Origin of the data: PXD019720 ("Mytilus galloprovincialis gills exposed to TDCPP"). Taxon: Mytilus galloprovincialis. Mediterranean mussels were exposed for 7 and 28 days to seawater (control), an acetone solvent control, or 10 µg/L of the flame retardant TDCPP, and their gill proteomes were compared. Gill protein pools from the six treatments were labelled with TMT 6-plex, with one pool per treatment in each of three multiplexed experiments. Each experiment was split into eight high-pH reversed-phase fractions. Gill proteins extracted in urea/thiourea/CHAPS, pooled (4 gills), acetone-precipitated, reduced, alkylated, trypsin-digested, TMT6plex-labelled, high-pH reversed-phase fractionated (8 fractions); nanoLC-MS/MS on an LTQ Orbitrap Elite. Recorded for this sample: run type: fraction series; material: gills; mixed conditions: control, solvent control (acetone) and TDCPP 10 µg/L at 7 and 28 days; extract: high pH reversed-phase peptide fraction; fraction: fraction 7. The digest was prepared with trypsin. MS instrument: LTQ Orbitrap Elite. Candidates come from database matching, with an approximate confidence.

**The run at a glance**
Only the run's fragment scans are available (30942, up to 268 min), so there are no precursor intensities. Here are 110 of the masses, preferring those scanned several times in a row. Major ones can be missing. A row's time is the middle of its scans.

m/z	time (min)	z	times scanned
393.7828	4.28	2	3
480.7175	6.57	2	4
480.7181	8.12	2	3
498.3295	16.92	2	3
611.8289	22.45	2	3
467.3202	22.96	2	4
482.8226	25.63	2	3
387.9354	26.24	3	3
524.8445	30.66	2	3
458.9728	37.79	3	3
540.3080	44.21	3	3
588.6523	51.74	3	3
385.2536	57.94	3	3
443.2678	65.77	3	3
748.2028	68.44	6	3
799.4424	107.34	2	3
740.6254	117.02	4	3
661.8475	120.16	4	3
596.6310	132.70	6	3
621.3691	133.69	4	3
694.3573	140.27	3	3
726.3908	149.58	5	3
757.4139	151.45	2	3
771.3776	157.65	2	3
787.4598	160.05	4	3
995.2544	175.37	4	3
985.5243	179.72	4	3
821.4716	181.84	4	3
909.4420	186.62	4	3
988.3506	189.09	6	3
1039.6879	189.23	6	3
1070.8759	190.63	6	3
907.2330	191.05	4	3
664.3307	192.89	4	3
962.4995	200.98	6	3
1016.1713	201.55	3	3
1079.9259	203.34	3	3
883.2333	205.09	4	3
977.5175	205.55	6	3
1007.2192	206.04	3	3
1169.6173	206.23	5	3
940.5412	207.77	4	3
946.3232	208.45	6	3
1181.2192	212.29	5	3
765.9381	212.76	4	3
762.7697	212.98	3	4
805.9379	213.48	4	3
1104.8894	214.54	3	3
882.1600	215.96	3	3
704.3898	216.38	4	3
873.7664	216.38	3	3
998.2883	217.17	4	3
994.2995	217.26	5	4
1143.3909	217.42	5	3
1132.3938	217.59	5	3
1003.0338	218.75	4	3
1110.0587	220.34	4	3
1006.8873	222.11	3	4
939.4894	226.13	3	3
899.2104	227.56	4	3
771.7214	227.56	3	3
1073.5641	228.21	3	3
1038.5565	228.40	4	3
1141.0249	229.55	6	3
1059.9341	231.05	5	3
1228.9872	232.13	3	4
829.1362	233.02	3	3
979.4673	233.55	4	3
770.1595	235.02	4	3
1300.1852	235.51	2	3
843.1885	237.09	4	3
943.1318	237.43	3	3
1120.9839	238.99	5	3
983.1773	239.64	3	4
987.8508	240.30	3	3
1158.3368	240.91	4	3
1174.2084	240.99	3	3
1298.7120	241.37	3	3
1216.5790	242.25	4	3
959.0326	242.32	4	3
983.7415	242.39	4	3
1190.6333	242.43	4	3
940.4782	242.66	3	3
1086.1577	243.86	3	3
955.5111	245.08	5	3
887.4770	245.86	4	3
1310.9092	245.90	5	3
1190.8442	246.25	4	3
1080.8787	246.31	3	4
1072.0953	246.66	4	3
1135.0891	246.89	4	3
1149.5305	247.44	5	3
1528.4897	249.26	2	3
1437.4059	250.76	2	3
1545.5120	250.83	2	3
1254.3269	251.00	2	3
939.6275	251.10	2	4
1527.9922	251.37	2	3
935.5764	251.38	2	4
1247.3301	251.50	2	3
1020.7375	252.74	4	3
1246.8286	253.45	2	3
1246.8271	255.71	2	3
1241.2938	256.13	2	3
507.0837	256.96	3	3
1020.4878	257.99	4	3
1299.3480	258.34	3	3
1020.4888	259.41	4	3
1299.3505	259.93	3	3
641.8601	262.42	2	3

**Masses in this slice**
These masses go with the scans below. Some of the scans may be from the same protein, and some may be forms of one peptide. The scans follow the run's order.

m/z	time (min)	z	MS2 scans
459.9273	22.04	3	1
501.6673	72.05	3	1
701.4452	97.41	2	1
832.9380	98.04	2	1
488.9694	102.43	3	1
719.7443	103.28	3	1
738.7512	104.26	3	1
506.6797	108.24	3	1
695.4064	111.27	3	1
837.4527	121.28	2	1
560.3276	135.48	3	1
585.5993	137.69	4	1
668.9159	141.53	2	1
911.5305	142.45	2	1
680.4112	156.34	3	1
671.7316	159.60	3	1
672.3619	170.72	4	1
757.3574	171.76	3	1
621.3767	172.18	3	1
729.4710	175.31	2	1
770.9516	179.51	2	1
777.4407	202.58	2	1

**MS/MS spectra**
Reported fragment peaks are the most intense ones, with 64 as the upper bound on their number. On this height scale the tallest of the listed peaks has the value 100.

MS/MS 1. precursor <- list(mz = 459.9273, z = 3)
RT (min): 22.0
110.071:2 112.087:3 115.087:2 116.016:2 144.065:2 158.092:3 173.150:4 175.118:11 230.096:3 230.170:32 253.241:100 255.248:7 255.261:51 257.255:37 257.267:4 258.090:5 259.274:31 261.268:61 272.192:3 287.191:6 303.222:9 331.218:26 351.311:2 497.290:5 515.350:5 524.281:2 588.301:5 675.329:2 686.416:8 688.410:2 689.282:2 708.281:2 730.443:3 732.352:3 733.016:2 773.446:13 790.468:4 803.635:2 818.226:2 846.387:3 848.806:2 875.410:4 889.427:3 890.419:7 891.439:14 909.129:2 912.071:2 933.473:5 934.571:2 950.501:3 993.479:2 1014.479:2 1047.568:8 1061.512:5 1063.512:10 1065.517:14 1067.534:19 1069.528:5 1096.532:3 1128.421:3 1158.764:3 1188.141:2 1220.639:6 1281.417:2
Putative IDs: {"[TMT6plex]-TPC[Carbamidomethyl]SGNK[TMT6plex]R": "very high"}
Protein: Uncharacterized protein (MGAL_10B067132, A0A8B6CJ24)
What each peak is: 112.087 imm(R-NH3); 158.092 y1-NH3+; 175.118 y1+; 230.170 whole tag; 303.222 a1+; 331.218 b1+; 515.350 y2-NH3+; 524.281 y7++; 588.301 b3+; 675.329 b4+; 686.416 y4-NH3+; 732.352 b5+; 773.446 y5-NH3+; 790.468 y5+; 846.387 b6+; 933.473 y6-NH3+; 950.501 y6+

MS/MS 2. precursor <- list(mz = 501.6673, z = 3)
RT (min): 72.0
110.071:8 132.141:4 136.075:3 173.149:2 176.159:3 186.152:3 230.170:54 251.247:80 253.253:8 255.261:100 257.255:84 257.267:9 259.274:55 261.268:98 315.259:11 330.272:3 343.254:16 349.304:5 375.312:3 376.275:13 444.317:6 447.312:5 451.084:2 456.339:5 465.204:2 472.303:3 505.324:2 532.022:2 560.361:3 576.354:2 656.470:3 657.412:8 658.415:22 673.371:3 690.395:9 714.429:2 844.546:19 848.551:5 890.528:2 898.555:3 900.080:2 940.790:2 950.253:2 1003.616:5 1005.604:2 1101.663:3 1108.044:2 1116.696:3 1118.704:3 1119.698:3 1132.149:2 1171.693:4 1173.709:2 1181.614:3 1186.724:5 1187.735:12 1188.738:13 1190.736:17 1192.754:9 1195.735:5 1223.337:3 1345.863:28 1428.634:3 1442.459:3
Putative IDs: {"[TMT6plex]-ILK[TMT6plex]NEAK[TMT6plex]": "high"}
Protein: STE20-like kinase (MGAL_10B065022, A0A8B6CCH4)
What each peak is: 230.170 whole tag; 315.259 a1+; 343.254 b1+; 376.275 y1+; 447.312 y2+; 456.339 b2+; 576.354 y3+; 673.371 y4-NH3+; 690.395 y4+

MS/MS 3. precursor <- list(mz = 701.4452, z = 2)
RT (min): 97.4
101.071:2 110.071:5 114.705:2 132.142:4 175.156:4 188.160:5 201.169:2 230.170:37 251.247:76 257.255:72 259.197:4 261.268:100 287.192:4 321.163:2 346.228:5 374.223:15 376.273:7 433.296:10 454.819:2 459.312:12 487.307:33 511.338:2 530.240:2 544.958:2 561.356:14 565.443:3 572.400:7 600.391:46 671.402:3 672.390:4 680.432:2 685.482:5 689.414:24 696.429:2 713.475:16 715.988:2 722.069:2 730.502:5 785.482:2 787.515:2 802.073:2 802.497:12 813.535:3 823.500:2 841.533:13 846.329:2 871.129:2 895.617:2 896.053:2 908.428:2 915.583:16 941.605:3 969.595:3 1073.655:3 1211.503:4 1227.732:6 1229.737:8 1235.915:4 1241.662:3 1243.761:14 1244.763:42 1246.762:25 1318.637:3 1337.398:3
Putative IDs: {"[TMT6plex]-GSILIQQGK[TMT6plex]": "very high"}
Protein: Mitochondrial import receptor subunit TOM70 (MGAL_10B059104, A0A8B6EBS0)
What each peak is: 101.071 imm(Q); 230.170 whole tag; 259.197 a1+; 287.192 b1+; 346.228 a2+; 374.223 b2+; 376.273 y1+; 433.296 y2+; 459.312 a3+; 487.307 b3+; 561.356 y3+; 572.400 a4+; 600.391 b4+; 671.402 y4-H2O+; 672.390 y4-NH3+; 685.482 a5+; 689.414 y4+; 713.475 b5+; 802.497 y5+; 813.535 a6+; 841.533 b6+; 915.583 y6+; 969.595 b7+

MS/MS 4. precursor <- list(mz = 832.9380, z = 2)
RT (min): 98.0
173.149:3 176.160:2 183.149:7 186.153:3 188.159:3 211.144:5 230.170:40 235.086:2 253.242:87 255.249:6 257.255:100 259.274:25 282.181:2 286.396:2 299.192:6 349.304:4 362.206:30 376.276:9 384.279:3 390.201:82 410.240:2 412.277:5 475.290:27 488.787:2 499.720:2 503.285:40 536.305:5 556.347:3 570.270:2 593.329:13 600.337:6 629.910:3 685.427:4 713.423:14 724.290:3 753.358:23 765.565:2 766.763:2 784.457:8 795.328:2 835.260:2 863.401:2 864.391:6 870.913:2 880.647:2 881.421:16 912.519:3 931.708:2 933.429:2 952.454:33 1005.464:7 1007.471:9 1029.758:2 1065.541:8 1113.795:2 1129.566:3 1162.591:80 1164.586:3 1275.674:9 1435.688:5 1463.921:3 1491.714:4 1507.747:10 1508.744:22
Putative IDs: {"[TMT6plex]-C[Carbamidomethyl]IPIAQC[Carbamidomethyl]GC[Carbamidomethyl]K[TMT6plex]": "very high"}
Protein: Uncharacterized protein (MGAL_10B067132, A0A8B6CJ24)
What each peak is: 183.149 int. IP-CO; 211.144 int. IP; 230.170 whole tag; 282.181 int. PIA; 362.206 a1+; 376.276 y1+; 390.201 b1+; 410.240 int. PIAQ; 475.290 a2+; 503.285 b2+; 536.305 y2+; 570.270 int. PIAQC[Carbamidomethyl]; 593.329 y3+; 600.337 b3+; 685.427 a4+; 713.423 b4+; 753.358 y4+; 784.457 b5+; 864.391 y5-NH3+; 881.421 y5+; 912.519 b6+; 952.454 y6+; 1065.541 y7+; 1129.566 b8+; 1162.591 y8+; 1275.674 y9+

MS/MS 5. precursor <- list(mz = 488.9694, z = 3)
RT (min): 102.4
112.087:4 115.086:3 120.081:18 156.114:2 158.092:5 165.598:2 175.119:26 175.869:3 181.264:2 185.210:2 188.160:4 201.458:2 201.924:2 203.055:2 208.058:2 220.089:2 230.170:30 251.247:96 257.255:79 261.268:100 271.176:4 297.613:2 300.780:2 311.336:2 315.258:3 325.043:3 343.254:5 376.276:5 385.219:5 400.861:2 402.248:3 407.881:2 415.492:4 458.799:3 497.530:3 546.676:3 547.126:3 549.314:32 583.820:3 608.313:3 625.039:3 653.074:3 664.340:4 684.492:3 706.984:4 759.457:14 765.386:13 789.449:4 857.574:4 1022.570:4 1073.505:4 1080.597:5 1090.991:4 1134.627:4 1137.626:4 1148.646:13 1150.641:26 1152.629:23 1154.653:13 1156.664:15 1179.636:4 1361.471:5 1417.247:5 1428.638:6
Putative IDs: {"[TMT6plex]-LK[TMT6plex]TDFNLR": "very high"}
Protein: Plasminogen activator inhibitor 1 RNA-binding protein (MGAL_10B051678, A0A8B6ETX6)
What each peak is: 112.087 imm(R-NH3); 120.081 imm(F); 158.092 y1-NH3+; 175.119 y1+; 230.170 whole tag; 271.176 y2-NH3+; 315.258 a1+; 343.254 b1+; 385.219 y3-NH3+; 402.248 y3+; 458.799 b4++; 549.314 y4+; 664.340 y5+; 765.386 y6+

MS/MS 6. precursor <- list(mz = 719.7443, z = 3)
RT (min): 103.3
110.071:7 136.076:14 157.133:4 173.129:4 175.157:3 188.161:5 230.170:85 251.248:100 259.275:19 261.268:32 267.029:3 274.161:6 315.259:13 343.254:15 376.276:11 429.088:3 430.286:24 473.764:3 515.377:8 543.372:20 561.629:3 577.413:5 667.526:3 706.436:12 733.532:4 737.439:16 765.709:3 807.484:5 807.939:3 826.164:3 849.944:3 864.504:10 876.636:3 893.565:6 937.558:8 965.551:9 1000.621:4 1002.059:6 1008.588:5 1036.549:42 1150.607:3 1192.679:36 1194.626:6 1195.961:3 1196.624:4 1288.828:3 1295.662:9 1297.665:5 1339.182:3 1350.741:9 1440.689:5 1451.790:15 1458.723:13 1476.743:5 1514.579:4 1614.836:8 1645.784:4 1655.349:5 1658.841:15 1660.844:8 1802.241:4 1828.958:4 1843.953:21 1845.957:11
Putative IDs: {"[TMT6plex]-ISIYTGTPSDCK[TMT6plex]GK[TMT6plex]": "very high"}
Protein: Uncharacterized protein (MGAL_10B067132, A0A8B6CJ24)
What each peak is: 136.076 imm(Y); 230.170 whole tag; 315.259 a1+; 343.254 b1+; 376.276 y1+; 430.286 b2+; 515.377 a3+; 543.372 b3+; 706.436 b4+; 807.484 b5+; 807.939 y11++; 864.504 b6+; 893.565 y4+; 937.558 a7+; 965.551 b7+; 1008.588 y5+; 1192.679 y7+; 1350.741 y9+; 1451.790 y10+

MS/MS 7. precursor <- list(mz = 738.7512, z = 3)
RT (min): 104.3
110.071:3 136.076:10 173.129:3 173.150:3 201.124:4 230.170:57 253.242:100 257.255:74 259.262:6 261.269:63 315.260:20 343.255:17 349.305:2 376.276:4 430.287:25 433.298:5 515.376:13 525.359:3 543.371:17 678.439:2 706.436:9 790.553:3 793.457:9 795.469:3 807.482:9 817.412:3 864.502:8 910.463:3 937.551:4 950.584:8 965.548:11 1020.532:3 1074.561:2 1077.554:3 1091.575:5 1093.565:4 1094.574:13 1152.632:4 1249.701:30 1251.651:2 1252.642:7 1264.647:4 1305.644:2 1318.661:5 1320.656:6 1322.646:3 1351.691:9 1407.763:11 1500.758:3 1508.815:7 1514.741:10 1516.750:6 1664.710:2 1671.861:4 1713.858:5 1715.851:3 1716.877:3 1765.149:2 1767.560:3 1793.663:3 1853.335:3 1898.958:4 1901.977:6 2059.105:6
Compared with scan 6, this peptide measures about 57.02 Da heavier. The peaks in common include scan 6's b1+, b2+, b3+, b4+, b5+, b6+, b7+ and y1+. Moved by the same mass: that scan's y4+ to 950.584, y7+ to 1249.701, y9+ to 1407.763, y10+ to 1508.815.
Putative IDs: {"[TMT6plex]-ISIYTGTPSDC[Carbamidomethyl]K[TMT6plex]GK[TMT6plex]": "very high"}
Protein: Uncharacterized protein (MGAL_10B067132, A0A8B6CJ24)
What each peak is: 136.076 imm(Y); 230.170 whole tag; 315.260 a1+; 343.255 b1+; 376.276 y1+; 430.287 b2+; 433.298 y2+; 515.376 a3+; 525.359 b3-H2O+; 543.371 b3+; 678.439 a4+; 706.436 b4+; 790.553 y3+; 807.482 b5+; 817.412 int. PSDC[Carbamidomethyl]K[TMT6plex]; 864.502 b6+; 937.551 a7+; 950.584 y4+; 965.548 b7+; 1152.632 y6+; 1249.701 y7+; 1264.647 b10+; 1407.763 y9+; 1508.815 y10+; 1671.861 y11+

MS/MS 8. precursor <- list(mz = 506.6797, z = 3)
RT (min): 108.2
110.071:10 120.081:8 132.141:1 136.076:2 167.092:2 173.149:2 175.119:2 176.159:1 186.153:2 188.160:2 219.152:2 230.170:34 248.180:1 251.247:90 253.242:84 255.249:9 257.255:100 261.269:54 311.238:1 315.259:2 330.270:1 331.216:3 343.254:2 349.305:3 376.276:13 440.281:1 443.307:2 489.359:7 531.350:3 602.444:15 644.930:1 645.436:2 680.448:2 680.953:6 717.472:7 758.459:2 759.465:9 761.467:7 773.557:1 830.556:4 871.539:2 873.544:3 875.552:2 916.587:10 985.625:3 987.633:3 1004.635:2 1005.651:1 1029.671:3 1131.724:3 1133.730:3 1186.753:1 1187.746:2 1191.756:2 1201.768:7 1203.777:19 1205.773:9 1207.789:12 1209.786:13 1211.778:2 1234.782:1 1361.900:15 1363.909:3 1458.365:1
Putative IDs: {"[TMT6plex]-TK[TMT6plex]IDLLK[TMT6plex]": "high"}
Protein: Uncharacterized protein (MGAL_10B067132, A0A8B6CJ24)
What each peak is: 230.170 whole tag; 331.216 b1+; 376.276 y1+; 489.359 y2+; 602.444 y3+; 717.472 y4+; 773.557 a3+; 830.556 y5+; 916.587 b4+; 1029.671 b5+

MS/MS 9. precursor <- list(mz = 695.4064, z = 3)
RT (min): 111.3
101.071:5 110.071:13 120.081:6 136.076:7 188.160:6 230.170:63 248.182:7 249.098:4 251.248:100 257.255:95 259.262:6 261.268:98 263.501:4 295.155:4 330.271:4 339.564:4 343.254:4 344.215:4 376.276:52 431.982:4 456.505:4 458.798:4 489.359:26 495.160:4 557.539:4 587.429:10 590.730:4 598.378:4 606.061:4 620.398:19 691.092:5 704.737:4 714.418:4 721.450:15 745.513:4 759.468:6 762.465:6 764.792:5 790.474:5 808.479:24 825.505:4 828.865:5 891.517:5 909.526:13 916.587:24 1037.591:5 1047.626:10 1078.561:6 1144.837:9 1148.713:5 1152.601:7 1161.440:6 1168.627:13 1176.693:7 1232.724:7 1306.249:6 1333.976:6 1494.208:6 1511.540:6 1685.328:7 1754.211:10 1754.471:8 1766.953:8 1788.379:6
Putative IDs: {"[TMT6plex]-K[TMT6plex]LTDMQTSTMIK[TMT6plex]": "very high"}
Protein: Protein argonaute-1 (A0A140H128)
What each peak is: 101.071 imm(Q); 230.170 whole tag; 376.276 y1+; 458.798 b4++; 489.359 y2+; 587.429 b1+; 620.398 y3+; 721.450 y4+; 790.474 y5-H2O+; 808.479 y5+; 891.517 y6-H2O+; 909.526 y6+; 916.587 b4+; 1037.591 y7+; 1047.626 b5+; 1168.627 y8+

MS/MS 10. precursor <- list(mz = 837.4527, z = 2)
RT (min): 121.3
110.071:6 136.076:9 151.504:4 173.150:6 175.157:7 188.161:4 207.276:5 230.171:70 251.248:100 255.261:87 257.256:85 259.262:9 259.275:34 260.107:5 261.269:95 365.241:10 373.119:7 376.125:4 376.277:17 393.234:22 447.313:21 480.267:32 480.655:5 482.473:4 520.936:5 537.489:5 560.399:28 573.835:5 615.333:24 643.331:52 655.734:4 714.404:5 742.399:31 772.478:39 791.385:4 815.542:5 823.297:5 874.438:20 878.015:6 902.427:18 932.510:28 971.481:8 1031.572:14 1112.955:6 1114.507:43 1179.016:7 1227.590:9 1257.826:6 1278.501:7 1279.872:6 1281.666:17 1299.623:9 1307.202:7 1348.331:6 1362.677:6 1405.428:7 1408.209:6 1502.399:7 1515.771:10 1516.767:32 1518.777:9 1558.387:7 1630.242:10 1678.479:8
Putative IDs: {"[TMT6plex]-YSYVC[Carbamidomethyl]PDIAK[TMT6plex]": "very high"}
Protein: Actin-related protein 3 (MGAL_10B075823, A0A8B6HDJ4)
What each peak is: 136.076 imm(Y); 230.171 whole tag; 365.241 a1+; 373.119 int. C[Carbamidomethyl]PD; 376.277 y1+; 393.234 b1+; 447.313 y2+; 480.267 b2+; 560.399 y3+; 615.333 a3+; 643.331 b3+; 714.404 a4+; 742.399 b4+; 772.478 y5+; 874.438 a5+; 902.427 b5+; 932.510 y6+; 1031.572 y7+; 1114.507 b7+; 1227.590 b8+; 1281.666 y9+

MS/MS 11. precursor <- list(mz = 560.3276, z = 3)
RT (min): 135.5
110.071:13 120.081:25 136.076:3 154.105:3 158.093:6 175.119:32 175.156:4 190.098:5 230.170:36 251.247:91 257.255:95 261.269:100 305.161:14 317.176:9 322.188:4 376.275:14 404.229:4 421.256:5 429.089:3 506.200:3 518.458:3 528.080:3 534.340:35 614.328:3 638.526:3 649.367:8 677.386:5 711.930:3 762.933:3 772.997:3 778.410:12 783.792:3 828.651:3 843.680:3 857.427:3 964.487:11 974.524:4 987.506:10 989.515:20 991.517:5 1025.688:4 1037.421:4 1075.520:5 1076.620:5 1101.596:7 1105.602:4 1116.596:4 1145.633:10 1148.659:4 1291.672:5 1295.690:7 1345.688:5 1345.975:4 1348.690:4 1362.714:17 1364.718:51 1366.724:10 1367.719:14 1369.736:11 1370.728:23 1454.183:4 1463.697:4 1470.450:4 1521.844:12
Putative IDs: {"[TMT6plex]-K[TMT6plex]QWEDLVFR": "very high"}
Protein: STE20-like kinase (MGAL_10B065022, A0A8B6CCH4)
What each peak is: 120.081 imm(F); 158.093 y1-NH3+; 175.119 y1+; 230.170 whole tag; 305.161 y2-NH3+; 322.188 y2+; 404.229 y3-NH3+; 421.256 y3+; 534.340 y4+; 649.367 y5+; 778.410 y6+; 964.487 y7+; 1075.520 y8-NH3+; 1145.633 b5+

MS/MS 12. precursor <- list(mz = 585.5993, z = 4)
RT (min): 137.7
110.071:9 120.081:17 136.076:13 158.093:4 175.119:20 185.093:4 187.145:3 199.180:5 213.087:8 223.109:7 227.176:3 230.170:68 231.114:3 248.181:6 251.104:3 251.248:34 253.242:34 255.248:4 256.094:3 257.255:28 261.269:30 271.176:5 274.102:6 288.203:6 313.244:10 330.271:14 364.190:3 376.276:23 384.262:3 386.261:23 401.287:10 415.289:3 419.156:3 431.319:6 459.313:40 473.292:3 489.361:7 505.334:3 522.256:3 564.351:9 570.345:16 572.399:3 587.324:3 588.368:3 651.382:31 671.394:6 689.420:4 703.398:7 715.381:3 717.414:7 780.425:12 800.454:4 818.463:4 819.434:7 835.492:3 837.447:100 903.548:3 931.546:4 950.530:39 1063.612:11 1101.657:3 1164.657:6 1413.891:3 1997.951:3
Putative IDs: {"TK[TMT6plex]PDK[TMT6plex]FTLIGESYLIR": "very high"}
Protein: Uncharacterized protein (MGAL_10B067132, A0A8B6CJ24)
What each peak is: 120.081 imm(F); 136.076 imm(Y); 158.093 y1-NH3+; 175.119 y1+; 185.093 int. PD-CO; 199.180 int. LI-CO; 213.087 int. PD; 223.109 int. SY-CO; 227.176 int. LI; 230.170 whole tag; 251.104 int. SY; 256.094 int. GES-H2O; 271.176 y2-NH3+; 274.102 int. GES; 288.203 y2+; 364.190 int. SYL; 384.262 y3-NH3+; 401.287 y3+; 431.319 a2+; 459.313 b2+; 473.292 int. DK[TMT6plex]; 505.334 int. K[TMT6plex]F; 564.351 y4+; 570.345 int. K[TMT6plex]PD; 588.368 b6++; 651.382 y5+; 671.394 b4+; 717.414 int. PDK[TMT6plex]F; 780.425 y6+; 818.463 int. PDK[TMT6plex]FT; 819.434 y7-H2O+; 837.447 y7+; 931.546 int. PDK[TMT6plex]FTL; 950.530 y8+; 1063.612 y9+; 1164.657 y10+

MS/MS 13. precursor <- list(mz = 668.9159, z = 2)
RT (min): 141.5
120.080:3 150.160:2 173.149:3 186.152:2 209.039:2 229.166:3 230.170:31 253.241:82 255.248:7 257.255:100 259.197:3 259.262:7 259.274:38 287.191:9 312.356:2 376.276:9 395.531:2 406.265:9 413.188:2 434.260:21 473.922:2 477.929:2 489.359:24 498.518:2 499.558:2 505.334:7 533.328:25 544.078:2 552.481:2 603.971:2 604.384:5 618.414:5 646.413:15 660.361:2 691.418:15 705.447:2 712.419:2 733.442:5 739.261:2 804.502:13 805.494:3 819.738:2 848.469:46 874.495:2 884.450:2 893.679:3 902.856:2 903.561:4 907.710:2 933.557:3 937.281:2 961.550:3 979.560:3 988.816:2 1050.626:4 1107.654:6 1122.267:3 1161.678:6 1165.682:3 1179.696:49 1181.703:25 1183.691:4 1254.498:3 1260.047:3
Putative IDs: {"[TMT6plex]-GFVLSDIK[TMT6plex]": "very high"}
Protein: Uncharacterized protein (MGAL_10B067132, A0A8B6CJ24)
What each peak is: 120.080 imm(F); 230.170 whole tag; 259.197 a1+; 287.191 b1+; 376.276 y1+; 406.265 a2+; 434.260 b2+; 489.359 y2+; 505.334 a3+; 533.328 b3+; 604.384 y3+; 618.414 a4+; 646.413 b4+; 691.418 y4+; 705.447 a5+; 733.442 b5+; 804.502 y5+; 848.469 b6+; 933.557 a7+; 961.550 b7+

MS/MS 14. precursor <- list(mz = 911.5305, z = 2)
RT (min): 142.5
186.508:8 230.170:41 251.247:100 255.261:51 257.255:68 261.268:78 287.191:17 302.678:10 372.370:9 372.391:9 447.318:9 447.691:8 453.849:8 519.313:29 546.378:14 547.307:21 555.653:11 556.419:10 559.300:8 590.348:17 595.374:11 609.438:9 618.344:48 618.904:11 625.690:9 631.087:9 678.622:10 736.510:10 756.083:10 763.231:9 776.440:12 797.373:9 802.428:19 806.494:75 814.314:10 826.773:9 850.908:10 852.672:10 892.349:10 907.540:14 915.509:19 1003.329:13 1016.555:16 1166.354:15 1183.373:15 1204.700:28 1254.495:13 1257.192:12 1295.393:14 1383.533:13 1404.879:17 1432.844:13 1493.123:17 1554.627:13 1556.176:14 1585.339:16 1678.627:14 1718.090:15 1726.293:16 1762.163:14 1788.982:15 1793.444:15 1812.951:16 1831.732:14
Putative IDs: {"[TMT6plex]-GPYAPSLTPYGIK[TMT6plex]": "very high"}
Protein: Uncharacterized protein (MGAL_10B011156, A0A8B6DLB8)
What each peak is: 230.170 whole tag; 287.191 b1+; 519.313 a3+; 546.378 y3+; 547.307 b3+; 590.348 a4+; 618.344 b4+; 802.428 b6+; 806.494 y5+; 907.540 y6+; 915.509 b7+; 1016.555 b8+; 1204.700 y9+

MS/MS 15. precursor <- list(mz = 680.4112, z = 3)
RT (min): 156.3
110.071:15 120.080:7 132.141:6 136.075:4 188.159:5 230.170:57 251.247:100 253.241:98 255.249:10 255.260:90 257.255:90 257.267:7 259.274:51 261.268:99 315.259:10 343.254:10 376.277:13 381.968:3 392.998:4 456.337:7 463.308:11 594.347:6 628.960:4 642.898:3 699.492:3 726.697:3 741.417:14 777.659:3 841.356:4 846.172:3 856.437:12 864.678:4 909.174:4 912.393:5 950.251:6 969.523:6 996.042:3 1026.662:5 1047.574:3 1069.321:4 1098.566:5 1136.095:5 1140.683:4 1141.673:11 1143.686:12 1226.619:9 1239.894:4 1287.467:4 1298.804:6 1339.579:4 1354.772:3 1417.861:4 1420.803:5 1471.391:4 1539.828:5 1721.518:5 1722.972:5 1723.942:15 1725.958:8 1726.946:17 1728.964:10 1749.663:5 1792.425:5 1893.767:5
Putative IDs: {"[TMT6plex]-LLK[TMT6plex]QELDFMSK[TMT6plex]": "high"}
Protein: STE20-like kinase (MGAL_10B065022, A0A8B6CCH4)
What each peak is: 120.080 imm(F); 230.170 whole tag; 315.259 a1+; 343.254 b1+; 376.277 y1+; 456.337 b2+; 463.308 y2+; 594.347 y3+; 741.417 y4+; 856.437 y5+; 969.523 y6+; 1098.566 y7+; 1226.619 y8+; 1298.804 b7+

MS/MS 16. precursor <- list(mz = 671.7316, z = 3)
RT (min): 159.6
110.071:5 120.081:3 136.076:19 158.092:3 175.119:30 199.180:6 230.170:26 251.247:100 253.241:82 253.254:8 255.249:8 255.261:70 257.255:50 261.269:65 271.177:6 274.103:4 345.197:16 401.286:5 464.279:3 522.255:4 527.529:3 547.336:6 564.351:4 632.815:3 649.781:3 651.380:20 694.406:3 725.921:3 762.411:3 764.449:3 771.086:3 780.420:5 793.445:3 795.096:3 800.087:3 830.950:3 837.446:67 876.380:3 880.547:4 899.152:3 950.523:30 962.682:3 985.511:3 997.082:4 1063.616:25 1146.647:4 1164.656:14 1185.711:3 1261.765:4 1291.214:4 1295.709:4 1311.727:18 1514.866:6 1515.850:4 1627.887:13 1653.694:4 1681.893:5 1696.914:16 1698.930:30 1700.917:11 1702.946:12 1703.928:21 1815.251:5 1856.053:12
Against scan 12, this peptide measures about 326.20 Da lighter. Recurring here: that scan's y3+, y4+, y5+, y6+, y7+, y8+, y9+ and y10+. Shifted by that mass: that scan's b4+ to 345.197 (b1+ here).
Putative IDs: {"[TMT6plex]-DK[TMT6plex]FTLIGESYLIR": "very high"}
Protein: Uncharacterized protein (MGAL_10B067132, A0A8B6CJ24)
What each peak is: 120.081 imm(F); 136.076 imm(Y); 158.092 y1-NH3+; 175.119 y1+; 230.170 whole tag; 271.177 y2-NH3+; 274.103 int. GES; 345.197 b1+; 401.286 y3+; 564.351 y4+; 651.380 y5+; 762.411 y6-H2O+; 780.420 y6+; 837.446 y7+; 950.523 y8+; 1063.616 y9+; 1146.647 y10-H2O+; 1164.656 y10+; 1311.727 y11+

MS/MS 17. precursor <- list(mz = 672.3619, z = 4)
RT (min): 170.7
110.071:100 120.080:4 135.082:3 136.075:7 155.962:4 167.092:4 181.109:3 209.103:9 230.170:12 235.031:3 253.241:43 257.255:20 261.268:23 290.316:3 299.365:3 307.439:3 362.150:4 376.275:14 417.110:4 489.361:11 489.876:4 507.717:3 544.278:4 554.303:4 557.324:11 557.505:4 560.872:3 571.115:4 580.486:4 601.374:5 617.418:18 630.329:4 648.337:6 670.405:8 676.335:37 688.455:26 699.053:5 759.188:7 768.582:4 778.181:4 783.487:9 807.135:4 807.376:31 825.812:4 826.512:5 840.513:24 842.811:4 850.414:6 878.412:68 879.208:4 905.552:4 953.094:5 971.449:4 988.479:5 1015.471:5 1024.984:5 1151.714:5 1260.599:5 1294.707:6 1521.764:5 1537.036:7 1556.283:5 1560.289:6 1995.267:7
Putative IDs: {"[TMT6plex]-TESEMAHLYSLLDAAHAQLK[TMT6plex]": "high"}
Protein: Mitochondrial import receptor subunit TOM70 (MGAL_10B059104, A0A8B6EBS0)
What each peak is: 110.071 imm(H); 136.075 imm(Y); 181.109 int. AH-CO; 209.103 int. AH; 230.170 whole tag; 376.275 y1+; 489.361 y2+; 617.418 y3+; 648.337 a4+; 676.335 b4+; 688.455 y4+; 807.376 b5+; 850.414 a6+; 878.412 b6+; 1015.471 b7+

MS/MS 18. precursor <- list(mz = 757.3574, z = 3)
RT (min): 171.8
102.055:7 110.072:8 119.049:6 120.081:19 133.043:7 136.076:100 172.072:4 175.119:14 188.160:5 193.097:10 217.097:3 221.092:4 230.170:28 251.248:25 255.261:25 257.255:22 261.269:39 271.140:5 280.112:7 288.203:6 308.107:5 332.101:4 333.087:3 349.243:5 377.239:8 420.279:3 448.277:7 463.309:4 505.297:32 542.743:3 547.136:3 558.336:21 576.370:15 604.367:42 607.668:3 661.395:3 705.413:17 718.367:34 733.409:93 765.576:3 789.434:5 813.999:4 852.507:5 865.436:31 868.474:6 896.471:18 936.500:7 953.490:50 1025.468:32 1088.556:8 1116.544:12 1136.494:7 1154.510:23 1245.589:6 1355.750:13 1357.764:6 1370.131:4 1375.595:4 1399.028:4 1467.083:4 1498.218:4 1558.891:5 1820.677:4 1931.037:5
Putative IDs: {"[TMT6plex]-FAGVEYGYEC[Carbamidomethyl]FC[Carbamidomethyl]GNVLR": "very high"}
Protein: Uncharacterized protein (MGAL_10B067132, A0A8B6CJ24)
What each peak is: 102.055 imm(E); 120.081 imm(F); 133.043 imm(C(cam)); 136.076 imm(Y); 172.072 int. GN; 175.119 y1+; 193.097 int. YG-CO; 221.092 int. YG; 230.170 whole tag; 271.140 int. GNV; 280.112 int. C[Carbamidomethyl]F-CO; 288.203 y2+; 308.107 int. C[Carbamidomethyl]F; 332.101 int. C[Carbamidomethyl]GN; 349.243 a1+; 377.239 b1+; 420.279 a2+; 448.277 b2+; 505.297 b3+; 558.336 y5+; 576.370 a4+; 604.367 b4+; 705.413 a5+; 718.367 y6+; 733.409 b5+; 865.436 y7+; 868.474 a6+; 896.471 b6+; 953.490 b7+; 1025.468 y8+; 1136.494 y9-H2O+; 1154.510 y9+; 1245.589 b9+

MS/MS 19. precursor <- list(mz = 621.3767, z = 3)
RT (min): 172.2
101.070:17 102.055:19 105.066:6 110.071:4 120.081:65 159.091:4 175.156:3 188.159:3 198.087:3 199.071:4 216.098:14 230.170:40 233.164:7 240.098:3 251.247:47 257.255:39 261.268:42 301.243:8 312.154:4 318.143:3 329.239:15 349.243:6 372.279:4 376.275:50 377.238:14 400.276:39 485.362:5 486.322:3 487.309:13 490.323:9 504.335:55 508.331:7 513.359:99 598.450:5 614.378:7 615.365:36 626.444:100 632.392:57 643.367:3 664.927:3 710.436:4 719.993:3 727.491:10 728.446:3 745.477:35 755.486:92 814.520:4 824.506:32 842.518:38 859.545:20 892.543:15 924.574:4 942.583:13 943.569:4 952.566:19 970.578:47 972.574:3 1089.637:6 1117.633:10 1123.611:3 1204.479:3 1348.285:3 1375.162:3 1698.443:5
Putative IDs: {"[TMT6plex]-VALLESQFLQQK[TMT6plex]": "very high"}
Protein: STE20-like kinase (MGAL_10B065022, A0A8B6CCH4)
What each peak is: 101.070 imm(Q); 102.055 imm(E); 120.081 imm(F); 198.087 int. SQ-H2O; 216.098 int. SQ; 230.170 whole tag; 301.243 a1+; 329.239 b1+; 372.279 a2+; 376.275 y1+; 400.276 b2+; 485.362 a3+; 486.322 y2-H2O+; 487.309 y2-NH3+; 504.335 y2+; 513.359 b3+; 598.450 a4+; 614.378 y3-H2O+; 626.444 b4+; 632.392 y3+; 727.491 a5+; 728.446 y4-NH3+; 745.477 y4+; 755.486 b5+; 814.520 a6+; 824.506 b6-H2O+; 842.518 b6+; 892.543 y5+; 942.583 a7+; 952.566 b7-H2O+; 970.578 b7+

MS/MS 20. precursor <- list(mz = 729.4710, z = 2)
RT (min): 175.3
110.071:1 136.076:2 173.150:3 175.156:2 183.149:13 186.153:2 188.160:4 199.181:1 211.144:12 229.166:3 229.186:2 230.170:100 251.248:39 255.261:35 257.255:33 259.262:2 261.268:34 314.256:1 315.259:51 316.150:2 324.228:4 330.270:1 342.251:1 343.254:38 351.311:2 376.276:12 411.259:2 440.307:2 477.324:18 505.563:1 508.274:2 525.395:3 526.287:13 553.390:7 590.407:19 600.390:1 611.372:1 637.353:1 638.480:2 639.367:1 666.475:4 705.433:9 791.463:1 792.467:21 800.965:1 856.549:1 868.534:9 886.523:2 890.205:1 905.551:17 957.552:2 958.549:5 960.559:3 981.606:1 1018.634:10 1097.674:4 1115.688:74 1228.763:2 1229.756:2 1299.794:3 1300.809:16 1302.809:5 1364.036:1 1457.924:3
Putative IDs: {"[TMT6plex]-IPLLSDITK[TMT6plex]": "very high"}
Protein: thioredoxin-dependent peroxiredoxin (MGAL_10B024559, A0A8B6FK09)
What each peak is: 183.149 int. PL-CO; 211.144 int. PL; 230.170 whole tag; 315.259 a1+; 316.150 int. LSD; 324.228 int. PLL; 343.254 b1+; 376.276 y1+; 411.259 int. PLLS; 440.307 b2+; 477.324 y2+; 525.395 a3+; 526.287 int. PLLSD; 553.390 b3+; 590.407 y3+; 638.480 a4+; 639.367 int. PLLSDI; 666.475 b4+; 705.433 y4+; 792.467 y5+; 868.534 b6+; 905.551 y6+; 1018.634 y7+; 1097.674 y8-H2O+; 1115.688 y8+

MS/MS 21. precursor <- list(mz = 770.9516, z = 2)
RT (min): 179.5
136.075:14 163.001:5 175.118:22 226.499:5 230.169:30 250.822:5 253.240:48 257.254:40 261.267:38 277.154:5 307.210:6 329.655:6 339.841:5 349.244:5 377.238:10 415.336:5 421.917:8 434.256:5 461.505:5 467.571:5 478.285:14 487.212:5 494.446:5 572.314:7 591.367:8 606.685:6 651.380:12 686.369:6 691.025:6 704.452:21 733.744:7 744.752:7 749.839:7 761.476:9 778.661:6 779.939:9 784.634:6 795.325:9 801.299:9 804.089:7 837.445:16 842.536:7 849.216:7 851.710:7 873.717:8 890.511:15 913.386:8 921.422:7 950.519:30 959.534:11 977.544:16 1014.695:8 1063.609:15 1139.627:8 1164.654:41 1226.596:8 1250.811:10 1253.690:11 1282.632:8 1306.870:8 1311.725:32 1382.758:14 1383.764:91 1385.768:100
Against scan 16, the neutral mass is about 472.28 Da lighter. Shared peaks include that scan's y1+, y5+, y7+, y8+, y9+ and y10+.
Putative IDs: {"[TMT6plex]-FTLIGESYLIR": "very high"}
Protein: Uncharacterized protein (MGAL_10B067132, A0A8B6CJ24)
What each peak is: 136.075 imm(Y); 175.118 y1+; 230.169 whole tag; 349.244 a1+; 377.238 b1+; 478.285 b2+; 591.367 b3+; 651.380 y5+; 704.452 b4+; 761.476 b5+; 837.445 y7+; 890.511 b6+; 950.519 y8+; 959.534 b7-H2O+; 977.544 b7+; 1063.609 y9+; 1164.654 y10+; 1253.690 b9+

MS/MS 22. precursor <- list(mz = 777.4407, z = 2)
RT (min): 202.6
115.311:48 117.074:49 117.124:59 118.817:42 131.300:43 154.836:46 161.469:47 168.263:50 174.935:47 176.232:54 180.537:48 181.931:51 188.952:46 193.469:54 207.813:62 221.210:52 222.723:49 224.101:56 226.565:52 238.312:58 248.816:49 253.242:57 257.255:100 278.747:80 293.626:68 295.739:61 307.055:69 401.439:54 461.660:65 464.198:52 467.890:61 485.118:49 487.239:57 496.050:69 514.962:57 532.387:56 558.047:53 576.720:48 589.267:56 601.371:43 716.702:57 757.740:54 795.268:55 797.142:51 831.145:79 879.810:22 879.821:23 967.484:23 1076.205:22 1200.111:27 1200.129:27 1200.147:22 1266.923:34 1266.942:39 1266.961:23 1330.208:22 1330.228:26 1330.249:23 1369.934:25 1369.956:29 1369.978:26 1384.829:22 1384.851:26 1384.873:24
Putative IDs: unknown

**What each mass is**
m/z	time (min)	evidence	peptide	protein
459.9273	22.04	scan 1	[TMT6plex]-TPC[Carbamidomethyl]SGNK[TMT6plex]R	Uncharacterized protein (A0A8B6CJ24)
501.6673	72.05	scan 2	[TMT6plex]-ILK[TMT6plex]NEAK[TMT6plex]	STE20-like kinase (A0A8B6CCH4)
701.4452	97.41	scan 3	[TMT6plex]-GSILIQQGK[TMT6plex]	Mitochondrial import receptor subunit TOM70 (A0A8B6EBS0)
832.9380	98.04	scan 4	[TMT6plex]-C[Carbamidomethyl]IPIAQC[Carbamidomethyl]GC[Carbamidomethyl]K[TMT6plex]	Uncharacterized protein (A0A8B6CJ24)
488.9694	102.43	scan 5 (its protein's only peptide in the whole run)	[TMT6plex]-LK[TMT6plex]TDFNLR	Plasminogen activator inhibitor 1 RNA-binding protein (A0A8B6ETX6) (rests on one peptide)
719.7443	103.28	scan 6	[TMT6plex]-ISIYTGTPSDCK[TMT6plex]GK[TMT6plex]	Uncharacterized protein (A0A8B6CJ24)
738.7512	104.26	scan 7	[TMT6plex]-ISIYTGTPSDC[Carbamidomethyl]K[TMT6plex]GK[TMT6plex]	Uncharacterized protein (A0A8B6CJ24)
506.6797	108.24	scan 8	[TMT6plex]-TK[TMT6plex]IDLLK[TMT6plex]	Uncharacterized protein (A0A8B6CJ24)
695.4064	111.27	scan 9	[TMT6plex]-K[TMT6plex]LTDMQTSTMIK[TMT6plex]	Protein argonaute-1 (A0A140H128)
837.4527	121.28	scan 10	[TMT6plex]-YSYVC[Carbamidomethyl]PDIAK[TMT6plex]	Actin-related protein 3 (A0A8B6HDJ4)
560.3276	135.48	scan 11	[TMT6plex]-K[TMT6plex]QWEDLVFR	STE20-like kinase (A0A8B6CCH4)
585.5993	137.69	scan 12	TK[TMT6plex]PDK[TMT6plex]FTLIGESYLIR	Uncharacterized protein (A0A8B6CJ24)
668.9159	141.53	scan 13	[TMT6plex]-GFVLSDIK[TMT6plex]	Uncharacterized protein (A0A8B6CJ24)
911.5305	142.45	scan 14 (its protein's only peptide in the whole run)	[TMT6plex]-GPYAPSLTPYGIK[TMT6plex]	Uncharacterized protein (A0A8B6DLB8) (rests on one peptide)
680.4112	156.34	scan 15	[TMT6plex]-LLK[TMT6plex]QELDFMSK[TMT6plex]	STE20-like kinase (A0A8B6CCH4)
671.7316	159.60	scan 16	[TMT6plex]-DK[TMT6plex]FTLIGESYLIR	Uncharacterized protein (A0A8B6CJ24)
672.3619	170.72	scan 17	[TMT6plex]-TESEMAHLYSLLDAAHAQLK[TMT6plex]	Mitochondrial import receptor subunit TOM70 (A0A8B6EBS0)
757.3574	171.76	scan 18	[TMT6plex]-FAGVEYGYEC[Carbamidomethyl]FC[Carbamidomethyl]GNVLR	Uncharacterized protein (A0A8B6CJ24)
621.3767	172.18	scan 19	[TMT6plex]-VALLESQFLQQK[TMT6plex]	STE20-like kinase (A0A8B6CCH4)
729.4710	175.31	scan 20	[TMT6plex]-IPLLSDITK[TMT6plex]	thioredoxin-dependent peroxiredoxin (A0A8B6FK09)
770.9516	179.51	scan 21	[TMT6plex]-FTLIGESYLIR	Uncharacterized protein (A0A8B6CJ24)
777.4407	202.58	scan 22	not assigned	-

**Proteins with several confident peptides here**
- Scans 1, 4, 6, 7, 8, 12, 13, 16, 18 and 21: 9 peptides of Uncharacterized protein (MGAL_10B067132, A0A8B6CJ24). These scans cover residues 33-49, 61-68, 77-90, 187-193, 276-291 and 438-455 of its 736 residues.
- Scans 2, 11, 15 and 19: 4 peptides of STE20-like kinase (MGAL_10B065022, A0A8B6CCH4). These scans cover residues 935-945, 993-1004, 1103-1109 and 1158-1166 of its 1271 residues.
- Scans 3 and 17: 2 peptides of Mitochondrial import receptor subunit TOM70 (MGAL_10B059104, A0A8B6EBS0). These scans cover residues 362-370 and 570-589 of its 607 residues.